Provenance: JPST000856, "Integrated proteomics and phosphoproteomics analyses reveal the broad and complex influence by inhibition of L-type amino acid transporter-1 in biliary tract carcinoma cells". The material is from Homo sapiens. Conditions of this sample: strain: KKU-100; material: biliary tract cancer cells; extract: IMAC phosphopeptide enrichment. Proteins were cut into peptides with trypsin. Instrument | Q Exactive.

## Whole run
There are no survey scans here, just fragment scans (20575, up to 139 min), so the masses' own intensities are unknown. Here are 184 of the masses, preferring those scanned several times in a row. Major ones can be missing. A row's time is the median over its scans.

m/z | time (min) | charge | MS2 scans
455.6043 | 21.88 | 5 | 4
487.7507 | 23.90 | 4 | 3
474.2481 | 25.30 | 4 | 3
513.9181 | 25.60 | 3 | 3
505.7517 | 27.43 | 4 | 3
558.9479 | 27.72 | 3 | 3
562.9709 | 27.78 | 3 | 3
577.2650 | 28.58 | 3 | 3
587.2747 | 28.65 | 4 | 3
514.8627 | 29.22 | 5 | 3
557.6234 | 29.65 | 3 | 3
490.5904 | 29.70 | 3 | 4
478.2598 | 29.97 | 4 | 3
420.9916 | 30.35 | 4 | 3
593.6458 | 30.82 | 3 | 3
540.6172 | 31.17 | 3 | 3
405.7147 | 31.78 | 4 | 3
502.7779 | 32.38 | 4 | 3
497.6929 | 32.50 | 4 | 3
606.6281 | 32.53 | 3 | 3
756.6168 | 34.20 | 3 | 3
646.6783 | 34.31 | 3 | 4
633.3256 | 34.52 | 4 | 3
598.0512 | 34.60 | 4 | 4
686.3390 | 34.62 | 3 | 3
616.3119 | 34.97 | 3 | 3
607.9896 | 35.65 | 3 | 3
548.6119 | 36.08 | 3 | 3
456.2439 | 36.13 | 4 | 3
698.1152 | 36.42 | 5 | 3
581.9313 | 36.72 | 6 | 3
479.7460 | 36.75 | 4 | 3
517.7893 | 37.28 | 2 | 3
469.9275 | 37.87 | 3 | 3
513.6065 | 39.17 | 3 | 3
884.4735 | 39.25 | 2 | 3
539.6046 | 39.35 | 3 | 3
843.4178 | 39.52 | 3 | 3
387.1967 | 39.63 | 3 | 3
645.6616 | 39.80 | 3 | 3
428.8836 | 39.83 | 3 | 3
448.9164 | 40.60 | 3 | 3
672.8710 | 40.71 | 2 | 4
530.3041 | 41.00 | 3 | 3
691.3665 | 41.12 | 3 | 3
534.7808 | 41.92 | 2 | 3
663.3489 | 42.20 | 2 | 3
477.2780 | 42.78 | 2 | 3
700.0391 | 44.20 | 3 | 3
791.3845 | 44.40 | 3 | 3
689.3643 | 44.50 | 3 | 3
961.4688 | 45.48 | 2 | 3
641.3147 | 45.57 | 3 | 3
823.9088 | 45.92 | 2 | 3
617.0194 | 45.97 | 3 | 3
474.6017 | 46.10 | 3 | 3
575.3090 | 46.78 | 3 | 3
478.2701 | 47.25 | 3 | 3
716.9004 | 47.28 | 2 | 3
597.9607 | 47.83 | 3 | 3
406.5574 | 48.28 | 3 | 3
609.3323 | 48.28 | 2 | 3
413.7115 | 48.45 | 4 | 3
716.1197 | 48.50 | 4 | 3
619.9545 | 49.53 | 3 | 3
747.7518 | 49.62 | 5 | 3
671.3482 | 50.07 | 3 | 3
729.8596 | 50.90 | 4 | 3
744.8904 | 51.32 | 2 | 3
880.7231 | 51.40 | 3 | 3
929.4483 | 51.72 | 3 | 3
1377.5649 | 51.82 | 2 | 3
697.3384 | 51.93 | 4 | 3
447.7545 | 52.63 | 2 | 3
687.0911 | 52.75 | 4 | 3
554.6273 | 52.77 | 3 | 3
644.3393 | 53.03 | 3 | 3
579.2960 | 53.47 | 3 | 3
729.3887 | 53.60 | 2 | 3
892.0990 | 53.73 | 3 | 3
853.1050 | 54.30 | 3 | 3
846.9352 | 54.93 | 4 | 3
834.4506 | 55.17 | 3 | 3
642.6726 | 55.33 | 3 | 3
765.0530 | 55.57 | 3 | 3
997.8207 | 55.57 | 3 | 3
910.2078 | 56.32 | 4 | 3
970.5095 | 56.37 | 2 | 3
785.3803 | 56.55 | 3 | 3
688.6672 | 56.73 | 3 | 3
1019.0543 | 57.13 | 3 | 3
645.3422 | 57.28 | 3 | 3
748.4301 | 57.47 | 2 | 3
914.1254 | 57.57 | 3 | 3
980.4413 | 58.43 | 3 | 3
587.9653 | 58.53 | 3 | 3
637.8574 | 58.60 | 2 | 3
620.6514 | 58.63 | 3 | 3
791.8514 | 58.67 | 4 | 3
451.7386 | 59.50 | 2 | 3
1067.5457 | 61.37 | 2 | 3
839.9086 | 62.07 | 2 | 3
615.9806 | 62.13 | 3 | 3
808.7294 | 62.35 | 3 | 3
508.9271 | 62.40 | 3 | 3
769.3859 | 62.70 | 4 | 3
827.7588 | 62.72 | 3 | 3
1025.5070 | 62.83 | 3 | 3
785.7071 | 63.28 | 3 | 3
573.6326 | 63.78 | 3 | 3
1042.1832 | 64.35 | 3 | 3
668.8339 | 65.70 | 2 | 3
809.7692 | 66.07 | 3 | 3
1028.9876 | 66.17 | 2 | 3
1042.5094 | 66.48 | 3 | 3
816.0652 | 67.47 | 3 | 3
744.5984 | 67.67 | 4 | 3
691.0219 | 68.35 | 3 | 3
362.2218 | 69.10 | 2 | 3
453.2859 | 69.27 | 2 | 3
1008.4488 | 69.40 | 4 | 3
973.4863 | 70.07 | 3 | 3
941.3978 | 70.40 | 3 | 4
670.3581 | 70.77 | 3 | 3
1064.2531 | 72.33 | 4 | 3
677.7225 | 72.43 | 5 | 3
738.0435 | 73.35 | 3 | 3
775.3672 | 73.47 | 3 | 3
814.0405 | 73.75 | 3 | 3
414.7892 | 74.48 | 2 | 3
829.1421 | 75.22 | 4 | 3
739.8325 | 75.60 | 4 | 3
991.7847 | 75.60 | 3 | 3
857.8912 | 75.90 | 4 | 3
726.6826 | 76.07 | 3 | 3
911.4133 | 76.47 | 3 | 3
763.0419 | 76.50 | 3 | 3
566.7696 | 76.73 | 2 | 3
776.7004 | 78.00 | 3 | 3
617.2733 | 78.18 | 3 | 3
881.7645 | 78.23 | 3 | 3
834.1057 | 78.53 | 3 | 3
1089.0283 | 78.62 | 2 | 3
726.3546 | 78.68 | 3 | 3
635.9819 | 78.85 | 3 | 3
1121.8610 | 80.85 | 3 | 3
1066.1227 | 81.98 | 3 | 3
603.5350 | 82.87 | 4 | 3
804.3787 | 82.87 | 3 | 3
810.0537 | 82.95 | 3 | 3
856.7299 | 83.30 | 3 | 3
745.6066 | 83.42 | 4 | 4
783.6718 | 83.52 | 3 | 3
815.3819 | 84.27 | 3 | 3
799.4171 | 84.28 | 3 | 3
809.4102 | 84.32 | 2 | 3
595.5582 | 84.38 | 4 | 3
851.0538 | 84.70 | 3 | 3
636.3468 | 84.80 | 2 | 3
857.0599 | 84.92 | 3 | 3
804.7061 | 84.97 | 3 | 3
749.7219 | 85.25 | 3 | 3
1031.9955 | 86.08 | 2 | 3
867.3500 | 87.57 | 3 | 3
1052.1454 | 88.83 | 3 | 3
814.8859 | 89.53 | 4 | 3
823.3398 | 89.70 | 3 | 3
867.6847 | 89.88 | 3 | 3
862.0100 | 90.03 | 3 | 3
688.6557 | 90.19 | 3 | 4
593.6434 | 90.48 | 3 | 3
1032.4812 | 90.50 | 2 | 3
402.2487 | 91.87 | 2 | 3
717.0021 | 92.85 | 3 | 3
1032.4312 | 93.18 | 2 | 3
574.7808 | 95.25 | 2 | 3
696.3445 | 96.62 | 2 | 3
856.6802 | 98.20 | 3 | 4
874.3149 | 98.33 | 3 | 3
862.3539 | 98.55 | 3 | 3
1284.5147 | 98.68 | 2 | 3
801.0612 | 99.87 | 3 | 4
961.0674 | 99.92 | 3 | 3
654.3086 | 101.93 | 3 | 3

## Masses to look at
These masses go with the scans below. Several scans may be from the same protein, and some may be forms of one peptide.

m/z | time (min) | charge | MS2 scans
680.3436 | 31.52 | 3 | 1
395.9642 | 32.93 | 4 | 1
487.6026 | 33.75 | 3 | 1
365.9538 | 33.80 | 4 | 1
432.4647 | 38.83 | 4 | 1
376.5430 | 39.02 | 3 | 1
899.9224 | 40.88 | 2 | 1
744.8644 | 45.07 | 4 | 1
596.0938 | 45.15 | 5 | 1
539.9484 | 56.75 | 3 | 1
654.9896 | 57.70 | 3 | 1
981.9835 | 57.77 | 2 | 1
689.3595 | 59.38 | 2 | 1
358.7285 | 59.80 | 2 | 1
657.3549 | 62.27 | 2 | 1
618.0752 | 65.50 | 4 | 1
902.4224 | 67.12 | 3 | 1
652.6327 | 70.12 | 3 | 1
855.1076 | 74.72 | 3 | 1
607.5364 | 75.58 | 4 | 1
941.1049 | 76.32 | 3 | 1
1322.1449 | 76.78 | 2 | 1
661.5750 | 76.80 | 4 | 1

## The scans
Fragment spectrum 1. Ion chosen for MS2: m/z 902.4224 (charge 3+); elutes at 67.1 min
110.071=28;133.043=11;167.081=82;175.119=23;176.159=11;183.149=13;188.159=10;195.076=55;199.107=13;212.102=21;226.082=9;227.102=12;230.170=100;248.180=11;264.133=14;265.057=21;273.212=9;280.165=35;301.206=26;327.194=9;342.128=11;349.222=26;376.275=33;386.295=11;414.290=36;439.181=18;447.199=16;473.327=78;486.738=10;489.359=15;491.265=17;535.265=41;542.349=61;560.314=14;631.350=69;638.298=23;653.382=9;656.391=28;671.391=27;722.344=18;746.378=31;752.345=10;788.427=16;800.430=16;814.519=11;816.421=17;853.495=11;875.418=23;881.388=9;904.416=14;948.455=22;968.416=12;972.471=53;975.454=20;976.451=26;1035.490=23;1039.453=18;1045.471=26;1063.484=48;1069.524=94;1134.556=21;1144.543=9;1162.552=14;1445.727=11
Likeliest peptide: (tmt)-ALQNC(cam)C(cam)SVPS(ph)PLPPEDAGTGGLR
Probability correct: 0.99
Peak identities: 133.043 [immonium C(cam)] | 175.119 [y1] | 199.107 [int PE-CO] | 227.102 [int PE] | 230.170 [intact tag] | 265.057 [int PS(ph)] | 273.212 [a1] | 301.206 [b1] | 342.128 [int PED] | 386.295 [a2] | 414.290 [b2] | 439.181 [int PPED] | 486.738 [y10++] | 535.265 [y11++] | 542.349 [b3] | 560.314 [y6] | 631.350 [y7] | 656.391 [b4] | 746.378 [y8] | 788.427 [a5] | 816.421 [b5] | 875.418 [y9] | 948.455 [a6] | 972.471 [y10] | 976.451 [b6] | 1035.490 [a7] | 1045.471 [b7-H2O] | 1063.484 [b7] | 1069.524 [y11] | 1134.556 [a8] | 1144.543 [b8-H2O] | 1162.552 [b8] | 1445.727 [y15-H3PO4]

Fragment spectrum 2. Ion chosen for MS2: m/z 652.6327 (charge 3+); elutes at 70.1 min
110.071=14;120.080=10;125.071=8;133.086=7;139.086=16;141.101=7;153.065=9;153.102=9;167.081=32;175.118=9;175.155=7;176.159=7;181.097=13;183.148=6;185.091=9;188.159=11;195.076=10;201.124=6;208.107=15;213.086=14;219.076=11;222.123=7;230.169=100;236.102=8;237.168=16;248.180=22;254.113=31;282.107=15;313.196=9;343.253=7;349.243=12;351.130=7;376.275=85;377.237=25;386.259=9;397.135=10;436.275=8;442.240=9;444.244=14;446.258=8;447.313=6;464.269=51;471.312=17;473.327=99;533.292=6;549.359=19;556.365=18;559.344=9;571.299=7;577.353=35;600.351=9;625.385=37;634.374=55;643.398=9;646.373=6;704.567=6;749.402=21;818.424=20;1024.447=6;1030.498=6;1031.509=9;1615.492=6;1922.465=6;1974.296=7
Likeliest peptide: (tmt)-FSIGDS(ph)PDSST(ph)PK(tmt)
Probability correct: 0.85
Next best: (tmt)-FSIGDS(ph)PDSS(ph)TPK(tmt) (0.05); (tmt)-FSIGDSPDS(ph)ST(ph)PK(tmt) (0.05)
Peak identities for the first candidate: 120.080 [immonium F] | 185.091 [int PD-CO] | 201.124 [int SI] | 213.086 [int PD] | 230.169 [intact tag] | 237.168 [y2++] | 349.243 [a1] | 376.275 [y1] | 377.237 [b1] | 436.275 [a2] | 446.258 [b2-H2O] | 464.269 [b2] | 473.327 [y2] | 549.359 [a3] | 556.365 [y3-H3PO4] | 559.344 [b3-H2O] | 577.353 [b3] | 634.374 [b4] | 643.398 [y4-H3PO4] | 749.402 [b5] | 818.424 [b6-H3PO4] | 1030.498 [b8-H3PO4]

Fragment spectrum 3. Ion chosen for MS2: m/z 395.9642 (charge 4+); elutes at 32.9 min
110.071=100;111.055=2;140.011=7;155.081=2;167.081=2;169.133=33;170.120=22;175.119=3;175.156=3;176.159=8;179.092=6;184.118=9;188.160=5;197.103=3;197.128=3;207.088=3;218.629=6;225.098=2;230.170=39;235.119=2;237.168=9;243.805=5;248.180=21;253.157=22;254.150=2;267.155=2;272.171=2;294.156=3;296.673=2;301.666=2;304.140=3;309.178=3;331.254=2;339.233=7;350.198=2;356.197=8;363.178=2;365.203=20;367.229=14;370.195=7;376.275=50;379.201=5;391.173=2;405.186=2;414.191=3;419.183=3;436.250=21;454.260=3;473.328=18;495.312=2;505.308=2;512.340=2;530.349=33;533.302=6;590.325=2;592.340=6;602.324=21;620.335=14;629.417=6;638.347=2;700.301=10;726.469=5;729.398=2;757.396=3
Likeliest peptide: (tmt)-HS(ph)PSHPVGPK(tmt)
Probability correct: 0.98
Peak identities: 110.071 [immonium H] | 155.081 [int GP] | 169.133 [int PV-CO] | 184.118 [b1++] | 197.103 [int SH-CO] | 197.128 [int PV] | 207.088 [int SH-H2O] | 218.629 [b2-H3PO4++] | 225.098 [int SH] | 230.170 [intact tag] | 235.119 [int HP] | 237.168 [y2++] | 254.150 [int PVG] | 267.155 [b3-H3PO4++] | 339.233 [a1] | 367.229 [b1] | 376.275 [y1] | 379.201 [b5-H3PO4++] | 419.183 [b5-H2O++] | 436.250 [b2-H3PO4] | 473.328 [y2] | 512.340 [y3-H2O] | 530.349 [y3] | 533.302 [b3-H3PO4] | 620.335 [b4-H3PO4] | 629.417 [y4] | 700.301 [b4-H2O] | 726.469 [y5] | 757.396 [b5-H3PO4]

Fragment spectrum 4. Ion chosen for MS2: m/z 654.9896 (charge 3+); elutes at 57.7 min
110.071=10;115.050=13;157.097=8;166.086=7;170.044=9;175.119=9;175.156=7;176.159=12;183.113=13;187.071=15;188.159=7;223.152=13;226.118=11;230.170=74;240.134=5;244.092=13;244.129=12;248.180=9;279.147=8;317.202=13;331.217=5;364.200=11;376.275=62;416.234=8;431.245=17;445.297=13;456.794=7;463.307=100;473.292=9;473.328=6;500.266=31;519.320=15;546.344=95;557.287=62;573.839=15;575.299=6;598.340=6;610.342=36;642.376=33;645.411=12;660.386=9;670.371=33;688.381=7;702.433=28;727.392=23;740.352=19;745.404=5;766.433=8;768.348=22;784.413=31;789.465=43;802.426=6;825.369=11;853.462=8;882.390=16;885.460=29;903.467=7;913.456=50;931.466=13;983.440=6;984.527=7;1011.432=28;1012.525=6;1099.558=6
Likeliest peptide: (tmt)-SNS(ph)GLGGEVSGVM(ox)SK(tmt)
Probability correct: 0.99
Peak identities: 115.050 [int GG] | 157.097 [int GV] | 187.071 [int GE] | 223.152 [y2-H2O++] | 226.118 [int VSG-H2O] | 230.170 [intact tag] | 244.092 [int GGE] | 244.129 [int VSG] | 317.202 [b1] | 376.275 [y1] | 431.245 [b2] | 445.297 [y2-H2O] | 463.307 [y2] | 500.266 [b3-H3PO4] | 546.344 [y3-CH4SO] | 557.287 [b4-H3PO4] | 610.342 [y3] | 645.411 [y4-CH4SO] | 670.371 [b5-H3PO4] | 702.433 [y5-CH4SO] | 727.392 [b6-H3PO4] | 740.352 [a5] | 766.433 [y5] | 768.348 [b5] | 784.413 [b7-H3PO4] | 789.465 [y6-CH4SO] | 825.369 [b6] | 853.462 [y6] | 882.390 [b7] | 913.456 [b8-H3PO4] | 983.440 [a8] | 1011.432 [b8] | 1012.525 [b9-H3PO4] | 1099.558 [b10-H3PO4]

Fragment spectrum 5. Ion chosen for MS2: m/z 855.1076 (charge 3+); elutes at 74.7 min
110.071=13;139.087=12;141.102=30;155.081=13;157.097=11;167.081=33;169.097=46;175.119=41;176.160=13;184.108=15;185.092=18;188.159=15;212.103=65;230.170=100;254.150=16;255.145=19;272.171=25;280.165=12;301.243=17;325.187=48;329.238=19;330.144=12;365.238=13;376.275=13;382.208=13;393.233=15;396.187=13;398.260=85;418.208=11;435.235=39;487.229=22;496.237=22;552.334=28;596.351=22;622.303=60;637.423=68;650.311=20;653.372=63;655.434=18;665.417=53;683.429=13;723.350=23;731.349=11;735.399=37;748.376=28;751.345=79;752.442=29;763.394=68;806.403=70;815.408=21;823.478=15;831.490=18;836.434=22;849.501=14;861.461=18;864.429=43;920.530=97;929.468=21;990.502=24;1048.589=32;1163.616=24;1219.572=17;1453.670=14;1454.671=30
Likeliest peptide: (tmt)-VS(ph)PGLPSPNLEN(deam)GAPAVGPVQPR
Probability correct: 0.90
Peak identities: 175.119 [y1] | 230.170 [intact tag] | 254.150 [int VGP] | 255.145 [y2-NH3] | 272.171 [y2] | 301.243 [a1] | 325.187 [int PNL] | 329.238 [b1] | 382.208 [int GPVQ] | 396.187 [int PSPN] | 398.260 [b2-H3PO4] | 496.237 [b2] | 552.334 [b4-H3PO4] | 596.351 [y5] | 650.311 [b4] | 653.372 [y6] | 665.417 [b5-H3PO4] | 735.399 [a5] | 752.442 [y7] | 763.394 [b5] | 823.478 [y8] | 849.501 [b7-H3PO4] | 920.530 [y9] | 929.468 [b7-H2O] | 1048.589 [y11] | 1163.616 [y12]

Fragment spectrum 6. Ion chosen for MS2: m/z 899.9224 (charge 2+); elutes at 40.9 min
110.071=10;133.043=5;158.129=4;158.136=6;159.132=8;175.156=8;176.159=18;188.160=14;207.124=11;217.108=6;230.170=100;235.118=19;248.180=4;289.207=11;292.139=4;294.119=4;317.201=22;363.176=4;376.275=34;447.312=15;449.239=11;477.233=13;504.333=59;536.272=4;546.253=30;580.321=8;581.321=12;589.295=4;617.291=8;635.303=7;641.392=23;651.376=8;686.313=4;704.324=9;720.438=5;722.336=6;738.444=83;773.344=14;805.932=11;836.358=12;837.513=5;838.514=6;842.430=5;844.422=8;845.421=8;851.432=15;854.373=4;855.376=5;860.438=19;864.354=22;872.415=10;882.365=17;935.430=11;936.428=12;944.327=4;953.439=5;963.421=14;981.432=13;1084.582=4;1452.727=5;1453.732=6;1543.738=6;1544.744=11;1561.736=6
Likeliest peptide: (tmt)-SC(cam)S(ph)ASC(cam)VPHGAK(tmt)
Probability correct: 0.65
Next best: (tmt)-SC(cam)SAS(ph)C(cam)VPHGAK(tmt) (0.30)
Peak identities for the first candidate: 110.071 [immonium H] | 133.043 [immonium C(cam)] | 207.124 [int PH-CO] | 230.170 [intact tag] | 235.118 [int PH] | 289.207 [a1] | 292.139 [int PHG] | 317.201 [b1] | 363.176 [int PHGA] | 376.275 [y1] | 447.312 [y2] | 449.239 [a2] | 477.233 [b2] | 504.333 [y3] | 546.253 [b3-H3PO4] | 617.291 [b4-H3PO4] | 641.392 [y4] | 704.324 [b5-H3PO4] | 738.444 [y5] | 837.513 [y6] | 838.514 [y6 isotope] | 864.354 [b6-H3PO4] | 944.327 [b6-H2O] | 963.421 [b7-H3PO4] | 1084.582 [y8]

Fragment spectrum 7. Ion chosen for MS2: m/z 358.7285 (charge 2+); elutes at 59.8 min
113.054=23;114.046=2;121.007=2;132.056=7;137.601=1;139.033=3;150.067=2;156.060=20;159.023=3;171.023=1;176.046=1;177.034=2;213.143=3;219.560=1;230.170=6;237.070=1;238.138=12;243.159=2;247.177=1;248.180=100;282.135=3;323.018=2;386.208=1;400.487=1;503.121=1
Likeliest peptide: no confident match

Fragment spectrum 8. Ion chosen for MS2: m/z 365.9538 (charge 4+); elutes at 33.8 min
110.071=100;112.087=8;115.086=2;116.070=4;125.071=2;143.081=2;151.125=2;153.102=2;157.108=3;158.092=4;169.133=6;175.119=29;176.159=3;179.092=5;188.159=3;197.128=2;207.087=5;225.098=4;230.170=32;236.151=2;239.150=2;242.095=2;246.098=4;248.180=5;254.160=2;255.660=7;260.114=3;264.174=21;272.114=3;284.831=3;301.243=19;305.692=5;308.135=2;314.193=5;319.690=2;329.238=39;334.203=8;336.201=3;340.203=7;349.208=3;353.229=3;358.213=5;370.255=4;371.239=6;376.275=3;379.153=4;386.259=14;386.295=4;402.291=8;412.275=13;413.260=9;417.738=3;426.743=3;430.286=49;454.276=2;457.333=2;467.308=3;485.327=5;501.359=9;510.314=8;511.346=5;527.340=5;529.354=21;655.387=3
Likeliest peptide: (tmt)-VTVHST(ph)PVRR
Probability correct: 0.80
Next best: (tmt)-VT(ph)VHSTPVRR (0.10); (tmt)-VTVHS(ph)TPVRR (0.10)
Peak identities for the first candidate: 110.071 [immonium H] | 112.087 [immonium R-NH3] | 157.108 [y1-H2O] | 158.092 [y1-NH3] | 169.133 [int PV-CO] | 175.119 [y1] | 197.128 [int PV] | 207.087 [int HS-H2O] | 225.098 [int HS] | 230.170 [intact tag] | 255.660 [y4-NH3++] | 264.174 [y4++] | 301.243 [a1] | 305.692 [y5-H3PO4++] | 314.193 [y2-NH3] | 329.238 [b1] | 349.208 [y6-H3PO4++] | 353.229 [int PVR] | 402.291 [a2] | 412.275 [b2-H2O] | 413.260 [y3-NH3] | 417.738 [y7-H3PO4++] | 430.286 [b2] | 501.359 [a3] | 510.314 [y4-NH3] | 511.346 [b3-H2O] | 527.340 [y4] | 529.354 [b3]

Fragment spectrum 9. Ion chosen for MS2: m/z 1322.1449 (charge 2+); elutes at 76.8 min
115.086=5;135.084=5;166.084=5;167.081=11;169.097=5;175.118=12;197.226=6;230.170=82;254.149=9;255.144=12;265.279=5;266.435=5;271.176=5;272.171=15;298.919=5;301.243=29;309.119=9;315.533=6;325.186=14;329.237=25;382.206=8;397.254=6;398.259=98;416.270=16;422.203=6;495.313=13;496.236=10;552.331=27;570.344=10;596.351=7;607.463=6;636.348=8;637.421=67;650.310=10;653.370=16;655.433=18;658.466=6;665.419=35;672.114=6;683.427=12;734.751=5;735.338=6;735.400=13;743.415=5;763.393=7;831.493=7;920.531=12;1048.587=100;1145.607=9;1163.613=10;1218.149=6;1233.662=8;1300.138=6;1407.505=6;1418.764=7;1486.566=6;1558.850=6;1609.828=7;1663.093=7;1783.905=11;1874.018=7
Relative to scan 5, this peptide measures about 79.97 Da heavier. Recurring here: that scan's b5, y1, y2, y5, y6, y9, y11 and y12.
Likeliest peptide: (tmt)-VS(ph)PGLPS(ph)PNLEN(deam)GAPAVGPVQPR
Probability correct: 0.90
Peak identities: 169.097 [int AP] | 175.118 [y1] | 230.170 [intact tag] | 254.149 [int VGP] | 255.144 [y2-NH3] | 272.171 [y2] | 301.243 [a1] | 325.186 [int PNL] | 329.237 [b1] | 382.206 [int GPVQ] | 398.259 [b2-H3PO4] | 495.313 [b3-H3PO4] | 496.236 [b2] | 552.331 [b4-H3PO4] | 596.351 [y5] | 636.348 [y6-NH3] | 650.310 [b4] | 653.370 [y6] | 665.419 [b5-H3PO4] | 735.400 [a5] | 763.393 [b5] | 920.531 [y9] | 1048.587 [y11] | 1163.613 [y12]

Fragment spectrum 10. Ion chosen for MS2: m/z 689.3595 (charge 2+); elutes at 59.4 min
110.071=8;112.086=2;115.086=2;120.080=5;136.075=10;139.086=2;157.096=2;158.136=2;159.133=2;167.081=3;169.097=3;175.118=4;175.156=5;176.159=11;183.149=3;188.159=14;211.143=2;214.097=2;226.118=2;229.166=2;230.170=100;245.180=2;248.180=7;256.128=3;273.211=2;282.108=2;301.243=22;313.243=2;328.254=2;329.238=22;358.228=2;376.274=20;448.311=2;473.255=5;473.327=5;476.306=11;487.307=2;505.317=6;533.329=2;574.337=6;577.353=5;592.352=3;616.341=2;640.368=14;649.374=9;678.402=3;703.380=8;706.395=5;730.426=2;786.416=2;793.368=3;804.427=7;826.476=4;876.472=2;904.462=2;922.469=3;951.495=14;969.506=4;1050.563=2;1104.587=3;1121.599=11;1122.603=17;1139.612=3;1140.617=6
Likeliest peptide: (tmt)-VFTES(ph)EK(tmt)
Probability correct: 0.99
Peak identities: 120.080 [immonium F] | 230.170 [intact tag] | 301.243 [a1] | 329.238 [b1] | 376.274 [y1] | 448.311 [a2] | 476.306 [b2] | 487.307 [y2-H2O] | 505.317 [y2] | 574.337 [y3-H3PO4] | 577.353 [b3] | 640.368 [p-H3PO4++] | 678.402 [a4] | 703.380 [y4-H3PO4] | 706.395 [b4] | 804.427 [y5-H3PO4] | 904.462 [b6-H3PO4] | 951.495 [y6-H3PO4]

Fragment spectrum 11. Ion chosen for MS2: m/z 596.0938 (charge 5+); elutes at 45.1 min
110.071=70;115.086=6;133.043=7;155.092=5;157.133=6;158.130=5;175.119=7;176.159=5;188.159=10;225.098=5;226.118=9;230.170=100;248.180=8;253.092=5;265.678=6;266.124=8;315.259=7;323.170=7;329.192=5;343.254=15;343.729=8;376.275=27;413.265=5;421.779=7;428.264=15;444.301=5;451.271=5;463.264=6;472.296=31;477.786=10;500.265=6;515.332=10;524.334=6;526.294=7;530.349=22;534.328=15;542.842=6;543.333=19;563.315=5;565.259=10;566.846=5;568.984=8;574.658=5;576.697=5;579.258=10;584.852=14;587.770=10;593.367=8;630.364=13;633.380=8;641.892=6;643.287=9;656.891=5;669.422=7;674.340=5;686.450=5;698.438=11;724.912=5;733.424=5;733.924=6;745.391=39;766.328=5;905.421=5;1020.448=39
Likeliest peptide: (tmt)-LEASDC(cam)DHQQNS(ph)PTLERPGRK(tmt)
Probability correct: 0.98
Peak identities: 110.071 [immonium H] | 133.043 [immonium C(cam)] | 225.098 [int DH-CO] | 230.170 [intact tag] | 253.092 [int DH] | 266.124 [int HQ] | 315.259 [a1] | 343.254 [b1] | 343.729 [y4++] | 376.275 [y1] | 413.265 [y5-NH3++] | 421.779 [y5++] | 428.264 [y9+++] | 444.301 [a2] | 472.296 [b2] | 477.786 [y6-NH3++] | 534.328 [y7-NH3++] | 542.842 [y7++] | 543.333 [b3] | 579.258 [b8++] | 584.852 [y8-NH3++] | 593.367 [y8++] | 630.364 [b4] | 633.380 [y9-NH3++] | 641.892 [y9++] | 643.287 [b9++] | 669.422 [y4-NH3] | 686.450 [y4] | 733.424 [y11-H3PO4++] | 733.924 [y11-H3PO4++ isotope] | 745.391 [b5] | 905.421 [b6] | 1020.448 [b7]

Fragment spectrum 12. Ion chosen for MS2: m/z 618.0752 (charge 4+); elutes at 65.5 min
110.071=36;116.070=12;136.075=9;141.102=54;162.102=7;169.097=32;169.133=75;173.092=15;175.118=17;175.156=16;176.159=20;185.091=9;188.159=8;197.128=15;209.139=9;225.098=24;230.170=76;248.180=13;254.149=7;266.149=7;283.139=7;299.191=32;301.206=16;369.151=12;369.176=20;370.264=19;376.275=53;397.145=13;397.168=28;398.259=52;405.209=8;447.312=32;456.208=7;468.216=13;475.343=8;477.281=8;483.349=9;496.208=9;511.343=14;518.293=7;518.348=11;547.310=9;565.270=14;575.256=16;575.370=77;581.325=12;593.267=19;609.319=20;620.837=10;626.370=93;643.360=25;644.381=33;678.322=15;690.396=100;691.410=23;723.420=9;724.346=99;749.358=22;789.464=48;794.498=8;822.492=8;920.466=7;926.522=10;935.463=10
Likeliest peptide: (tmt)-S(ph)VIDPVPAPVGDSHVDGAAK(tmt)
Probability correct: 0.99
Peak identities: 110.071 [immonium H] | 141.102 [int PA-CO] | 169.097 [int PA] | 169.133 [int PV-CO] | 197.128 [int PV] | 225.098 [int SH] | 230.170 [intact tag] | 254.149 [int PVG] | 266.149 [int PAP] | 369.176 [a1] | 376.275 [y1] | 397.145 [int GDSH] | 397.168 [b1] | 398.259 [b2-H3PO4] | 447.312 [y2] | 456.208 [int PVGDS] | 511.343 [b3-H3PO4] | 518.348 [y3] | 575.370 [y4] | 581.325 [a3] | 593.267 [int PVGDSH] | 609.319 [b3] | 626.370 [b4-H3PO4] | 690.396 [y5] | 723.420 [b5-H3PO4] | 724.346 [b4] | 789.464 [y6] | 822.492 [b6-H3PO4] | 920.466 [b6] | 926.522 [y7]

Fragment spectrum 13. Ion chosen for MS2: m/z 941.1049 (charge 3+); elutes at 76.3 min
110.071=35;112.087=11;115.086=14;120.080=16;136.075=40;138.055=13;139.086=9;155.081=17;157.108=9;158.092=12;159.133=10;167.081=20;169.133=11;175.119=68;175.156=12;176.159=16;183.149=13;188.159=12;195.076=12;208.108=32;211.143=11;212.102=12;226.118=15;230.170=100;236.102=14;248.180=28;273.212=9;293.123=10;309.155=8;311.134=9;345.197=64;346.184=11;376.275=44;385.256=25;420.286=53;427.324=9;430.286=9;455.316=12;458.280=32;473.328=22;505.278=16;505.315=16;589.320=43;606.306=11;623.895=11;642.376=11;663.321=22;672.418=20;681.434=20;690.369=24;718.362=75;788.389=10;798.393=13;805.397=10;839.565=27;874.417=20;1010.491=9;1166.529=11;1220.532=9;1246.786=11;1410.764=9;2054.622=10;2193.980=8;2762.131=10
Likeliest peptide: (tmt)-DIMESS(ph)PGSS(ph)PPNLT(ph)PK(tmt)PLR
Probability correct: 0.75
Next best: (tmt)-DIMESS(ph)PGS(ph)SPPNLT(ph)PK(tmt)PLR (0.20)
Peak identities for the first candidate: 112.087 [immonium R-NH3] | 157.108 [y1-H2O] | 158.092 [y1-NH3] | 175.119 [y1] | 230.170 [intact tag] | 309.155 [int PPN] | 345.197 [b1] | 385.256 [y3] | 420.286 [y5++] | 430.286 [a2] | 458.280 [b2] | 589.320 [b3] | 623.895 [y9-H3PO4++] | 672.418 [y10-H3PO4++] | 690.369 [a4] | 718.362 [b4] | 805.397 [b5] | 839.565 [y5] | 874.417 [b6-H3PO4] | 1246.786 [y9-H3PO4]

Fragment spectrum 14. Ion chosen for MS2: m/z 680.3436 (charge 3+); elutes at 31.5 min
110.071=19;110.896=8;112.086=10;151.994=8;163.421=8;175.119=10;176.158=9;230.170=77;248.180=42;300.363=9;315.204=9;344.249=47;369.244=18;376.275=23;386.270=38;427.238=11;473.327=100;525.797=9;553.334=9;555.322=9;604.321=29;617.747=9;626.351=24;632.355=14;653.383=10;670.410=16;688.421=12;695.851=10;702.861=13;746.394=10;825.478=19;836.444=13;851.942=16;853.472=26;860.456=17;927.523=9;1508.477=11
Likeliest peptide: (tmt)-RPSPGEM(ox)RDQS(ph)PK(tmt)
Probability correct: 0.90
Peak identities: 112.086 [immonium R-NH3] | 230.170 [intact tag] | 376.275 [y1] | 386.270 [b1] | 427.238 [b6++] | 473.327 [y2] | 670.410 [y4-H3PO4] | 825.478 [a6] | 836.444 [b6-NH3] | 853.472 [b6]

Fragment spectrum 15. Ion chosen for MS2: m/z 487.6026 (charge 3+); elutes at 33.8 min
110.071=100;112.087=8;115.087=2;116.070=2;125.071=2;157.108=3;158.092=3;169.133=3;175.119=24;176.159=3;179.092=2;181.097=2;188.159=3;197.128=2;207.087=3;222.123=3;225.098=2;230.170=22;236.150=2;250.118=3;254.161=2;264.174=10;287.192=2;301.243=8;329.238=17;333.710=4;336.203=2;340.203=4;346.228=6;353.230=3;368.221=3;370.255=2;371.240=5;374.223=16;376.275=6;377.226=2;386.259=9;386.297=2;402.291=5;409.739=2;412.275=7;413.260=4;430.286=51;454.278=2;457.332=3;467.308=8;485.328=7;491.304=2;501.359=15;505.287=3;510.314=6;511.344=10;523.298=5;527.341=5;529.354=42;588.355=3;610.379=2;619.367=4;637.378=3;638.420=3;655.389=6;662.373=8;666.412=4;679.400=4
Likeliest peptide: (tmt)-VTVHST(ph)PVRR
Probability correct: 0.90
Next best: (tmt)-VTVHS(ph)TPVRR (0.10)
Peak identities for the first candidate: 110.071 [immonium H] | 112.087 [immonium R-NH3] | 157.108 [y1-H2O] | 158.092 [y1-NH3] | 169.133 [int PV-CO] | 175.119 [y1] | 197.128 [int PV] | 207.087 [int HS-H2O] | 225.098 [int HS] | 230.170 [intact tag] | 264.174 [y4++] | 301.243 [a1] | 329.238 [b1] | 333.710 [b4++] | 353.230 [int PVR] | 368.221 [b5-H2O++] | 377.226 [b5++] | 402.291 [a2] | 412.275 [b2-H2O] | 413.260 [y3-NH3] | 430.286 [b2] | 501.359 [a3] | 510.314 [y4-NH3] | 511.344 [b3-H2O] | 527.341 [y4] | 529.354 [b3] | 610.379 [y5-H3PO4] | 638.420 [a4] | 666.412 [b4]

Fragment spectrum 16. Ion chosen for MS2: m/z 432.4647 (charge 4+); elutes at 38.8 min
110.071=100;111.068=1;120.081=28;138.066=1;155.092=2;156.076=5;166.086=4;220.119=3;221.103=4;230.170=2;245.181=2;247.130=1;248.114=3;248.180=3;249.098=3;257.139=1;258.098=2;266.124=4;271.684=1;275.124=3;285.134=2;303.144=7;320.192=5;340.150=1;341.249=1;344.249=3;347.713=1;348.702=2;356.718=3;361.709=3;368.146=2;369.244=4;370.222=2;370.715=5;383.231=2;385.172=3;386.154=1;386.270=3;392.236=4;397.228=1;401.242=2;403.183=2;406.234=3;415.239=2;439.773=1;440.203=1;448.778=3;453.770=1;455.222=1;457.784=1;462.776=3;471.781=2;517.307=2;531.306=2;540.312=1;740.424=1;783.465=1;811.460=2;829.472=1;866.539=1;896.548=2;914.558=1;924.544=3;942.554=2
Likeliest peptide: (tmt)-RPSS(ph)TALHQHHF
Probability correct: 0.50
Next best: (tmt)-RPS(ph)STALHQHHF (0.45)
Peak identities for the first candidate: 110.071 [immonium H] | 120.081 [immonium F] | 166.086 [y1] | 230.170 [intact tag] | 247.130 [int HH-CO] | 266.124 [int HQ] | 275.124 [int HH] | 285.134 [y2-H2O] | 303.144 [y2] | 320.192 [b4-H3PO4++] | 370.715 [b5-H3PO4++] | 386.270 [b1] | 403.183 [int HQH] | 406.234 [b6-H3PO4++] | 440.203 [y3] | 455.222 [b6++] | 462.776 [b7-H3PO4++] | 531.306 [b8-H3PO4++] | 740.424 [b5-H3PO4] | 811.460 [b6-H3PO4] | 924.544 [b7-H3PO4]

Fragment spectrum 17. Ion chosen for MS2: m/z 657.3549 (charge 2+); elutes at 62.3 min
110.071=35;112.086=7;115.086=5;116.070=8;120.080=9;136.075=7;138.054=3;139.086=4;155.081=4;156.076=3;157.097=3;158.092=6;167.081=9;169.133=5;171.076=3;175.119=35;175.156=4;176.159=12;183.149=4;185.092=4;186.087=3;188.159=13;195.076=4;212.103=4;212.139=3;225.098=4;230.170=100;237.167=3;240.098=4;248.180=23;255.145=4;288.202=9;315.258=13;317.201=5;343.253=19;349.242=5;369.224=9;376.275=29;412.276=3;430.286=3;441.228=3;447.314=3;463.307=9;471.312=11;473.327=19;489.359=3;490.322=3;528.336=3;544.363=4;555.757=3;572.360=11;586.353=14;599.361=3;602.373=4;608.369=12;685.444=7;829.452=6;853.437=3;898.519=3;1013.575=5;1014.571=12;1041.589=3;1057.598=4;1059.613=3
Likeliest peptide: (tmt)-IQTLTS(ph)SVR
Probability correct: 0.50
Next best: (tmt)-IQTLT(ph)SSVR (0.25); (tmt)-IQTLTSS(ph)VR (0.25)
Peak identities for the first candidate: 112.086 [immonium R-NH3] | 158.092 [y1-NH3] | 175.119 [y1] | 230.170 [intact tag] | 315.258 [a1] | 343.253 [b1] | 471.312 [b2] | 544.363 [a3] | 572.360 [b3] | 608.369 [p-H3PO4++] | 685.444 [b4]

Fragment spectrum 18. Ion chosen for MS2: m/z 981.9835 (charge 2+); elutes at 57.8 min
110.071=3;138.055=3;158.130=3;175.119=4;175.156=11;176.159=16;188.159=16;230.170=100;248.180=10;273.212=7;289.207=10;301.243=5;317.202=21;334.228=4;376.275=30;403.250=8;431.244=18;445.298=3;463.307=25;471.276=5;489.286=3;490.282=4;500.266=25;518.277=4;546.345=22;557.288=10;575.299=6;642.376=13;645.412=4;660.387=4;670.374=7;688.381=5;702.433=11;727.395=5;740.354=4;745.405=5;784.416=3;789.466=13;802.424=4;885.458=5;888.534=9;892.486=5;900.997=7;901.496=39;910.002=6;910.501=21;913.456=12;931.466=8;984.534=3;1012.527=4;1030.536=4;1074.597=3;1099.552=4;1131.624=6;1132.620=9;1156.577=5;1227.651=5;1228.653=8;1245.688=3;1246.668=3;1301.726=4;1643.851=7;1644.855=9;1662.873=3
The same neutral mass as scan 4, at another charge and at about the same time. A modification may sit on another residue here, which would move the fragments between the two sites. The peaks in common include scan 4's b1, b2, y1 and y2.
Likeliest peptide: (tmt)-SNSGLGGEVS(ph)GVM(ox)SK(tmt)
Probability correct: 0.98
Peak identities: 230.170 [intact tag] | 289.207 [a1] | 317.202 [b1] | 376.275 [y1] | 403.250 [a2] | 431.244 [b2] | 445.298 [y2-H2O] | 463.307 [y2] | 490.282 [a3] | 500.266 [b3-H2O] | 518.277 [b3] | 546.345 [y3-CH4SO] | 557.288 [b4-H2O] | 575.299 [b4] | 645.412 [y4-CH4SO] | 660.387 [a5] | 670.374 [b5-H2O] | 688.381 [b5] | 702.433 [y5-CH4SO] | 727.395 [b6-H2O] | 745.405 [b6] | 784.416 [b7-H2O] | 802.424 [b7] | 913.456 [b8-H2O] | 931.466 [b8] | 1012.527 [b9-H2O] | 1030.536 [b9] | 1099.552 [b10-H3PO4] | 1156.577 [b11-H3PO4]

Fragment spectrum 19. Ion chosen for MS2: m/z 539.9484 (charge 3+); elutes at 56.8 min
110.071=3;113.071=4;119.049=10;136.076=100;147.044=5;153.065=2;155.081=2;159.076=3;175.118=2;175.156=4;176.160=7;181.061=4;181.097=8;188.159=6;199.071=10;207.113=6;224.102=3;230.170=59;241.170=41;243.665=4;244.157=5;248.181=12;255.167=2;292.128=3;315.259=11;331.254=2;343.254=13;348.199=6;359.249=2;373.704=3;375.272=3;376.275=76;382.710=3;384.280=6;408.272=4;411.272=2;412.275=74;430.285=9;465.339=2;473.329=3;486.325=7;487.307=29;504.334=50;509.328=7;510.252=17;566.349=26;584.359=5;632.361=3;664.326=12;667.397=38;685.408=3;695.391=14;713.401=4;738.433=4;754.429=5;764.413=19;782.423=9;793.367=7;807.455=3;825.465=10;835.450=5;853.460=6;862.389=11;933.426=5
Likeliest peptide: (tmt)-LS(ph)PGESAYQK(tmt)
Probability correct: 0.99
Peak identities: 136.076 [immonium Y] | 155.081 [int PG] | 159.076 [int SA] | 230.170 [intact tag] | 244.157 [y2-NH3++] | 292.128 [int YQ] | 315.259 [a1] | 343.254 [b1] | 359.249 [y1-NH3] | 376.275 [y1] | 412.275 [b2-H3PO4] | 486.325 [y2-H2O] | 487.307 [y2-NH3] | 504.334 [y2] | 509.328 [b3-H3PO4] | 510.252 [b2] | 566.349 [b4-H3PO4] | 664.326 [b4] | 667.397 [y3] | 695.391 [b5-H3PO4] | 738.433 [y4] | 782.423 [b6-H3PO4] | 793.367 [b5] | 807.455 [y5-H2O] | 825.465 [y5] | 853.460 [b7-H3PO4] | 862.389 [b6-H2O] | 933.426 [b7-H2O]

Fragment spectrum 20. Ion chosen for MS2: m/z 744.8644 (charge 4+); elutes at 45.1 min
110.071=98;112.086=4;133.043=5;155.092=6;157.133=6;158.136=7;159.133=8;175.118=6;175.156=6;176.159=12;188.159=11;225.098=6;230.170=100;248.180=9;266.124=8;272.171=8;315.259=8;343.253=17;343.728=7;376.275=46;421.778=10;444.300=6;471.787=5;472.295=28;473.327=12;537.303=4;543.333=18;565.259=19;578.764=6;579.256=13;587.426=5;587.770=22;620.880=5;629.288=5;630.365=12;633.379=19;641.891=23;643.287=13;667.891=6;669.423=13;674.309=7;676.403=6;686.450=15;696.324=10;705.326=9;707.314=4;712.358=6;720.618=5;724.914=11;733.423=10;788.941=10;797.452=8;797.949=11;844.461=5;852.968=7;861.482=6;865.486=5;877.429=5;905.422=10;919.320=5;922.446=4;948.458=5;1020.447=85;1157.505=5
The same neutral mass as scan 11, in a different charge state and at about the same time. The peaks in common include scan 11's b7, b8++, b9++, y1, y4, y4++, y5++ and y9++.
Likeliest peptide: (tmt)-LEASDC(cam)DHQQNS(ph)PTLERPGRK(tmt)
Probability correct: 0.98
Peak identities: 110.071 [immonium H] | 112.086 [immonium R-NH3] | 133.043 [immonium C(cam)] | 230.170 [intact tag] | 266.124 [int HQ] | 315.259 [a1] | 343.253 [b1] | 343.728 [y4++] | 376.275 [y1] | 421.778 [y5++] | 444.300 [a2] | 472.295 [b2] | 543.333 [b3] | 579.256 [b8++] | 630.365 [b4] | 633.379 [y9-NH3++] | 641.891 [y9++] | 643.287 [b9++] | 669.423 [y4-NH3] | 676.403 [y10-H3PO4++] | 686.450 [y4] | 707.314 [b10++] | 733.423 [y11-H3PO4++] | 797.452 [y12-H3PO4++] | 797.949 [y12-H3PO4++ isotope] | 861.482 [y13-H3PO4++] | 877.429 [a6] | 905.422 [b6] | 1020.447 [b7] | 1157.505 [b8]

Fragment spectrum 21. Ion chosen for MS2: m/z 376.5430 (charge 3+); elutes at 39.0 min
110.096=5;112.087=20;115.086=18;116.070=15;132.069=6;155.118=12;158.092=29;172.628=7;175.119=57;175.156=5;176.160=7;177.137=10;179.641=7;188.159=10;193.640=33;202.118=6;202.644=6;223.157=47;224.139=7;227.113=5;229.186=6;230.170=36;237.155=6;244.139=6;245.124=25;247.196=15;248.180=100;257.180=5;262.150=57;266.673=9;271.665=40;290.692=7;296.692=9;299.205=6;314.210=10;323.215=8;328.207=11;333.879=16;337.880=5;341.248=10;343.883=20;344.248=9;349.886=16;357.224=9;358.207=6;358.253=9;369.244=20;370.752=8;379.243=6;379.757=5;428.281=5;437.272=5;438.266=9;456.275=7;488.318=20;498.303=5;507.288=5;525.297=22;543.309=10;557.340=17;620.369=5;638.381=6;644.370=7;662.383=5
Likeliest peptide: (tmt)-RSS(ph)LLSR
Probability correct: 0.98
Peak identities: 112.087 [immonium R-NH3] | 158.092 [y1-NH3] | 175.119 [y1] | 193.640 [b1++] | 230.170 [intact tag] | 237.155 [b2++] | 244.139 [y2-H2O] | 245.124 [y2-NH3] | 262.150 [y2] | 271.665 [b3-H3PO4++] | 328.207 [b4-H3PO4++] | 343.883 [p-H3PO4+++] | 357.224 [y3-H2O] | 358.207 [y3-NH3] | 456.275 [b2-NH3] | 488.318 [y4] | 557.340 [y5-H3PO4] | 644.370 [y6-H3PO4]

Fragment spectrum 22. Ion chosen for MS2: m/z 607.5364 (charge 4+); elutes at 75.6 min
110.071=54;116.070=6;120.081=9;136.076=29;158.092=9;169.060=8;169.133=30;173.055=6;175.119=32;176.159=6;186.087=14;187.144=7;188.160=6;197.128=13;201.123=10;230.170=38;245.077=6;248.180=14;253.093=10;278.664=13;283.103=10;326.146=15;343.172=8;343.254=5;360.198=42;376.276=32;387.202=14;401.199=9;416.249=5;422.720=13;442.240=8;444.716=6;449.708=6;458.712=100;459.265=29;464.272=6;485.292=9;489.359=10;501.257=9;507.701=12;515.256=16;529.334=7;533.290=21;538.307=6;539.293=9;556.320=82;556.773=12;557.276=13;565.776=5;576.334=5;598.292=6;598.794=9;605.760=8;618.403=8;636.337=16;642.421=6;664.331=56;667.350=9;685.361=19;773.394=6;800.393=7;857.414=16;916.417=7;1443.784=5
Likeliest peptide: (tmt)-SFS(ph)MHDLTTIQGDEPVGQR
Probability correct: 0.90
Next best: (tmt)-S(ph)FSMHDLTTIQGDEPVGQR (0.10)
Peak identities for the first candidate: 110.071 [immonium H] | 120.081 [immonium F] | 158.092 [y1-NH3] | 169.133 [int PV-CO] | 173.055 [int GD] | 175.119 [y1] | 186.087 [int QG] | 197.128 [int PV] | 230.170 [intact tag] | 245.077 [int DE] | 253.093 [int HD] | 278.664 [y5++] | 343.172 [y3-NH3] | 360.198 [y3] | 401.199 [b5-H3PO4++] | 442.240 [y4-NH3] | 458.712 [b6-H3PO4++] | 459.265 [y4] | 464.272 [b2] | 507.701 [b6++] | 515.256 [b7-H3PO4++] | 533.290 [b3-H3PO4] | 539.293 [y5-NH3] | 556.320 [y5] | 565.776 [b8-H3PO4++] | 605.760 [b8-H2O++] | 664.331 [b4-H3PO4] | 667.350 [y6-H2O] | 685.361 [y6] | 800.393 [y7] | 857.414 [y8] | 916.417 [b6-H3PO4]

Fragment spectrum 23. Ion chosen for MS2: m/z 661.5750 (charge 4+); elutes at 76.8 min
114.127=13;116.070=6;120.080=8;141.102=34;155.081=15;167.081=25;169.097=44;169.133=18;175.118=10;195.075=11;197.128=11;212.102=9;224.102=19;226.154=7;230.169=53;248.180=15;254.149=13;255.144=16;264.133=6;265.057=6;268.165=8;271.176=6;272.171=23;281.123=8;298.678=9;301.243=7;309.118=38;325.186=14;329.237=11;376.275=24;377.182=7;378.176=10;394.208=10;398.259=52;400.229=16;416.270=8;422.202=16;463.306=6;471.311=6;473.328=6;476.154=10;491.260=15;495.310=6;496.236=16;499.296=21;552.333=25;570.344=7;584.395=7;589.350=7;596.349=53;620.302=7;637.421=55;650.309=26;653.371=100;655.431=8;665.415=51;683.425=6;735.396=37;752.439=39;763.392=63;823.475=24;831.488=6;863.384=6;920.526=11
The same neutral mass as scan 9, at another charge and at about the same time. Shared peaks include that scan's b2, b4, b5, y1, y2, y5, y6 and y9.
Likeliest peptide: (tmt)-VS(ph)PGLPS(ph)PNLEN(deam)GAPAVGPVQPR
Probability correct: 0.55
Next best: (tmt)-VS(ph)PGLPS(ph)PNLENGAPAVGPVQPR selected as M+1 (0.20); (tmt)-VS(ph)PGLPS(ph)PN(deam)LENGAPAVGPVQPR (0.15)
Peak identities for the first candidate: 141.102 [int AP-CO] | 155.081 [int PG] | 169.097 [int AP] | 169.133 [int PV-CO] | 175.118 [y1] | 197.128 [int PV] | 212.102 [int PN] | 230.169 [intact tag] | 254.149 [int VGP] | 255.144 [y2-NH3] | 265.057 [int S(ph)P] | 268.165 [int PGL] | 272.171 [y2] | 298.678 [y5++] | 301.243 [a1] | 325.186 [int PNL] | 329.237 [b1] | 398.259 [b2-H3PO4] | 400.229 [y3] | 476.154 [int PS(ph)PN] | 495.310 [b3-H3PO4] | 496.236 [b2] | 499.296 [y4] | 552.333 [b4-H3PO4] | 596.349 [y5] | 650.309 [b4] | 653.371 [y6] | 665.415 [b5-H3PO4] | 735.396 [a5] | 752.439 [y7] | 763.392 [b5] | 823.475 [y8] | 920.526 [y9]

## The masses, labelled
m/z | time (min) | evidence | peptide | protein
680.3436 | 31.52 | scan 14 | (tmt)-RPSPGEM(ox)RDQS(ph)PK(tmt) | PPP1R18
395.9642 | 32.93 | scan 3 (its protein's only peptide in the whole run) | (tmt)-HS(ph)PSHPVGPK(tmt) | TNRC6B (rests on one peptide)
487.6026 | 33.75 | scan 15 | (tmt)-VTVHST(ph)PVRR (site uncertain) | GTSE1
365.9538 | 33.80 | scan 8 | (tmt)-VTVHST(ph)PVRR (site uncertain) | GTSE1
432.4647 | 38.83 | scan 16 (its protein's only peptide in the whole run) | (tmt)-RPSS(ph)TALHQHHF (site uncertain) | LIMD1 (rests on one peptide)
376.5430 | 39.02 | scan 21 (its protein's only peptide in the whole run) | (tmt)-RSS(ph)LLSR | BCL2L11 (rests on one peptide)
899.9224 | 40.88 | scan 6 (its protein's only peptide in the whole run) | (tmt)-SC(cam)S(ph)ASC(cam)VPHGAK(tmt) (site uncertain) | ABL1 (rests on one peptide)
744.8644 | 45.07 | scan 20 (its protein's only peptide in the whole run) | (tmt)-LEASDC(cam)DHQQNS(ph)PTLERPGRK(tmt) | NMNAT1 (rests on one peptide)
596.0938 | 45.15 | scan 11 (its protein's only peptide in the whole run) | (tmt)-LEASDC(cam)DHQQNS(ph)PTLERPGRK(tmt) | NMNAT1 (rests on one peptide)
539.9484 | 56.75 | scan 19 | (tmt)-LS(ph)PGESAYQK(tmt) | PPP1R18
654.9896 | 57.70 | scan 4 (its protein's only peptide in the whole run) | (tmt)-SNS(ph)GLGGEVSGVM(ox)SK(tmt) | LIMD1 (rests on one peptide)
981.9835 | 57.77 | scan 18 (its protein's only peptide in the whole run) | (tmt)-SNSGLGGEVS(ph)GVM(ox)SK(tmt) | LIMD1 (rests on one peptide)
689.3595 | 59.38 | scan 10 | (tmt)-VFTES(ph)EK(tmt) | SEMA4B
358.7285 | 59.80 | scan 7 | no label | -
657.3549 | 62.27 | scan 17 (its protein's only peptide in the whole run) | (tmt)-IQTLTS(ph)SVR (site uncertain) | POR (rests on one peptide)
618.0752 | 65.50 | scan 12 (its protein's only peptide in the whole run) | (tmt)-S(ph)VIDPVPAPVGDSHVDGAAK(tmt) | PAK2 (rests on one peptide)
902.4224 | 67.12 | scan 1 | (tmt)-ALQNC(cam)C(cam)SVPS(ph)PLPPEDAGTGGLR | PPP1R18
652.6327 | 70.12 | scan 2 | (tmt)-FSIGDS(ph)PDSST(ph)PK(tmt) (site uncertain) | GTSE1
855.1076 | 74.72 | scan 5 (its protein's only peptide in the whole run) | (tmt)-VS(ph)PGLPSPNLEN(deam)GAPAVGPVQPR | LIMD1 (rests on one peptide)
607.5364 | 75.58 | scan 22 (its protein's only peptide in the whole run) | (tmt)-SFS(ph)MHDLTTIQGDEPVGQR (site uncertain) | REEP3 (rests on one peptide)
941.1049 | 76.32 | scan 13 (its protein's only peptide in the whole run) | (tmt)-DIMESS(ph)PGSS(ph)PPNLT(ph)PK(tmt)PLR (site uncertain) | ABL1 (rests on one peptide)
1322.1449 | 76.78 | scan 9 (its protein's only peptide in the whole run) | (tmt)-VS(ph)PGLPS(ph)PNLEN(deam)GAPAVGPVQPR | LIMD1 (rests on one peptide)
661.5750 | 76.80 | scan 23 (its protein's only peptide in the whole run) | (tmt)-VS(ph)PGLPS(ph)PNLEN(deam)GAPAVGPVQPR (uncertain) | LIMD1 (rests on one peptide)

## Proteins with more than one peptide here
- Scans 1, 14 and 19: 3 peptides of Phostensin (PPP1R18, Q6NYC8). These scans cover residues 123-135, 223-232 and 392-414 of its 613 residues.
- Scans 2, 8 and 15: 2 peptides of G2 and S phase-expressed protein 1 (GTSE1, Q9NYZ3). These scans cover residues 475-487 and 503-512 of its 739 residues.
- Scans 4, 5, 9, 16, 18 and 23: 3 peptides of LIM domain-containing protein 1 (LIMD1, Q9UGP4). These scans cover residues 271-293, 314-328 and 665-676 of its 676 residues.
- Scans 6 and 13: 2 peptides of Tyrosine-protein kinase ABL1 (ABL1, P00519). These scans cover residues 716-727 and 800-819 of its 1130 residues.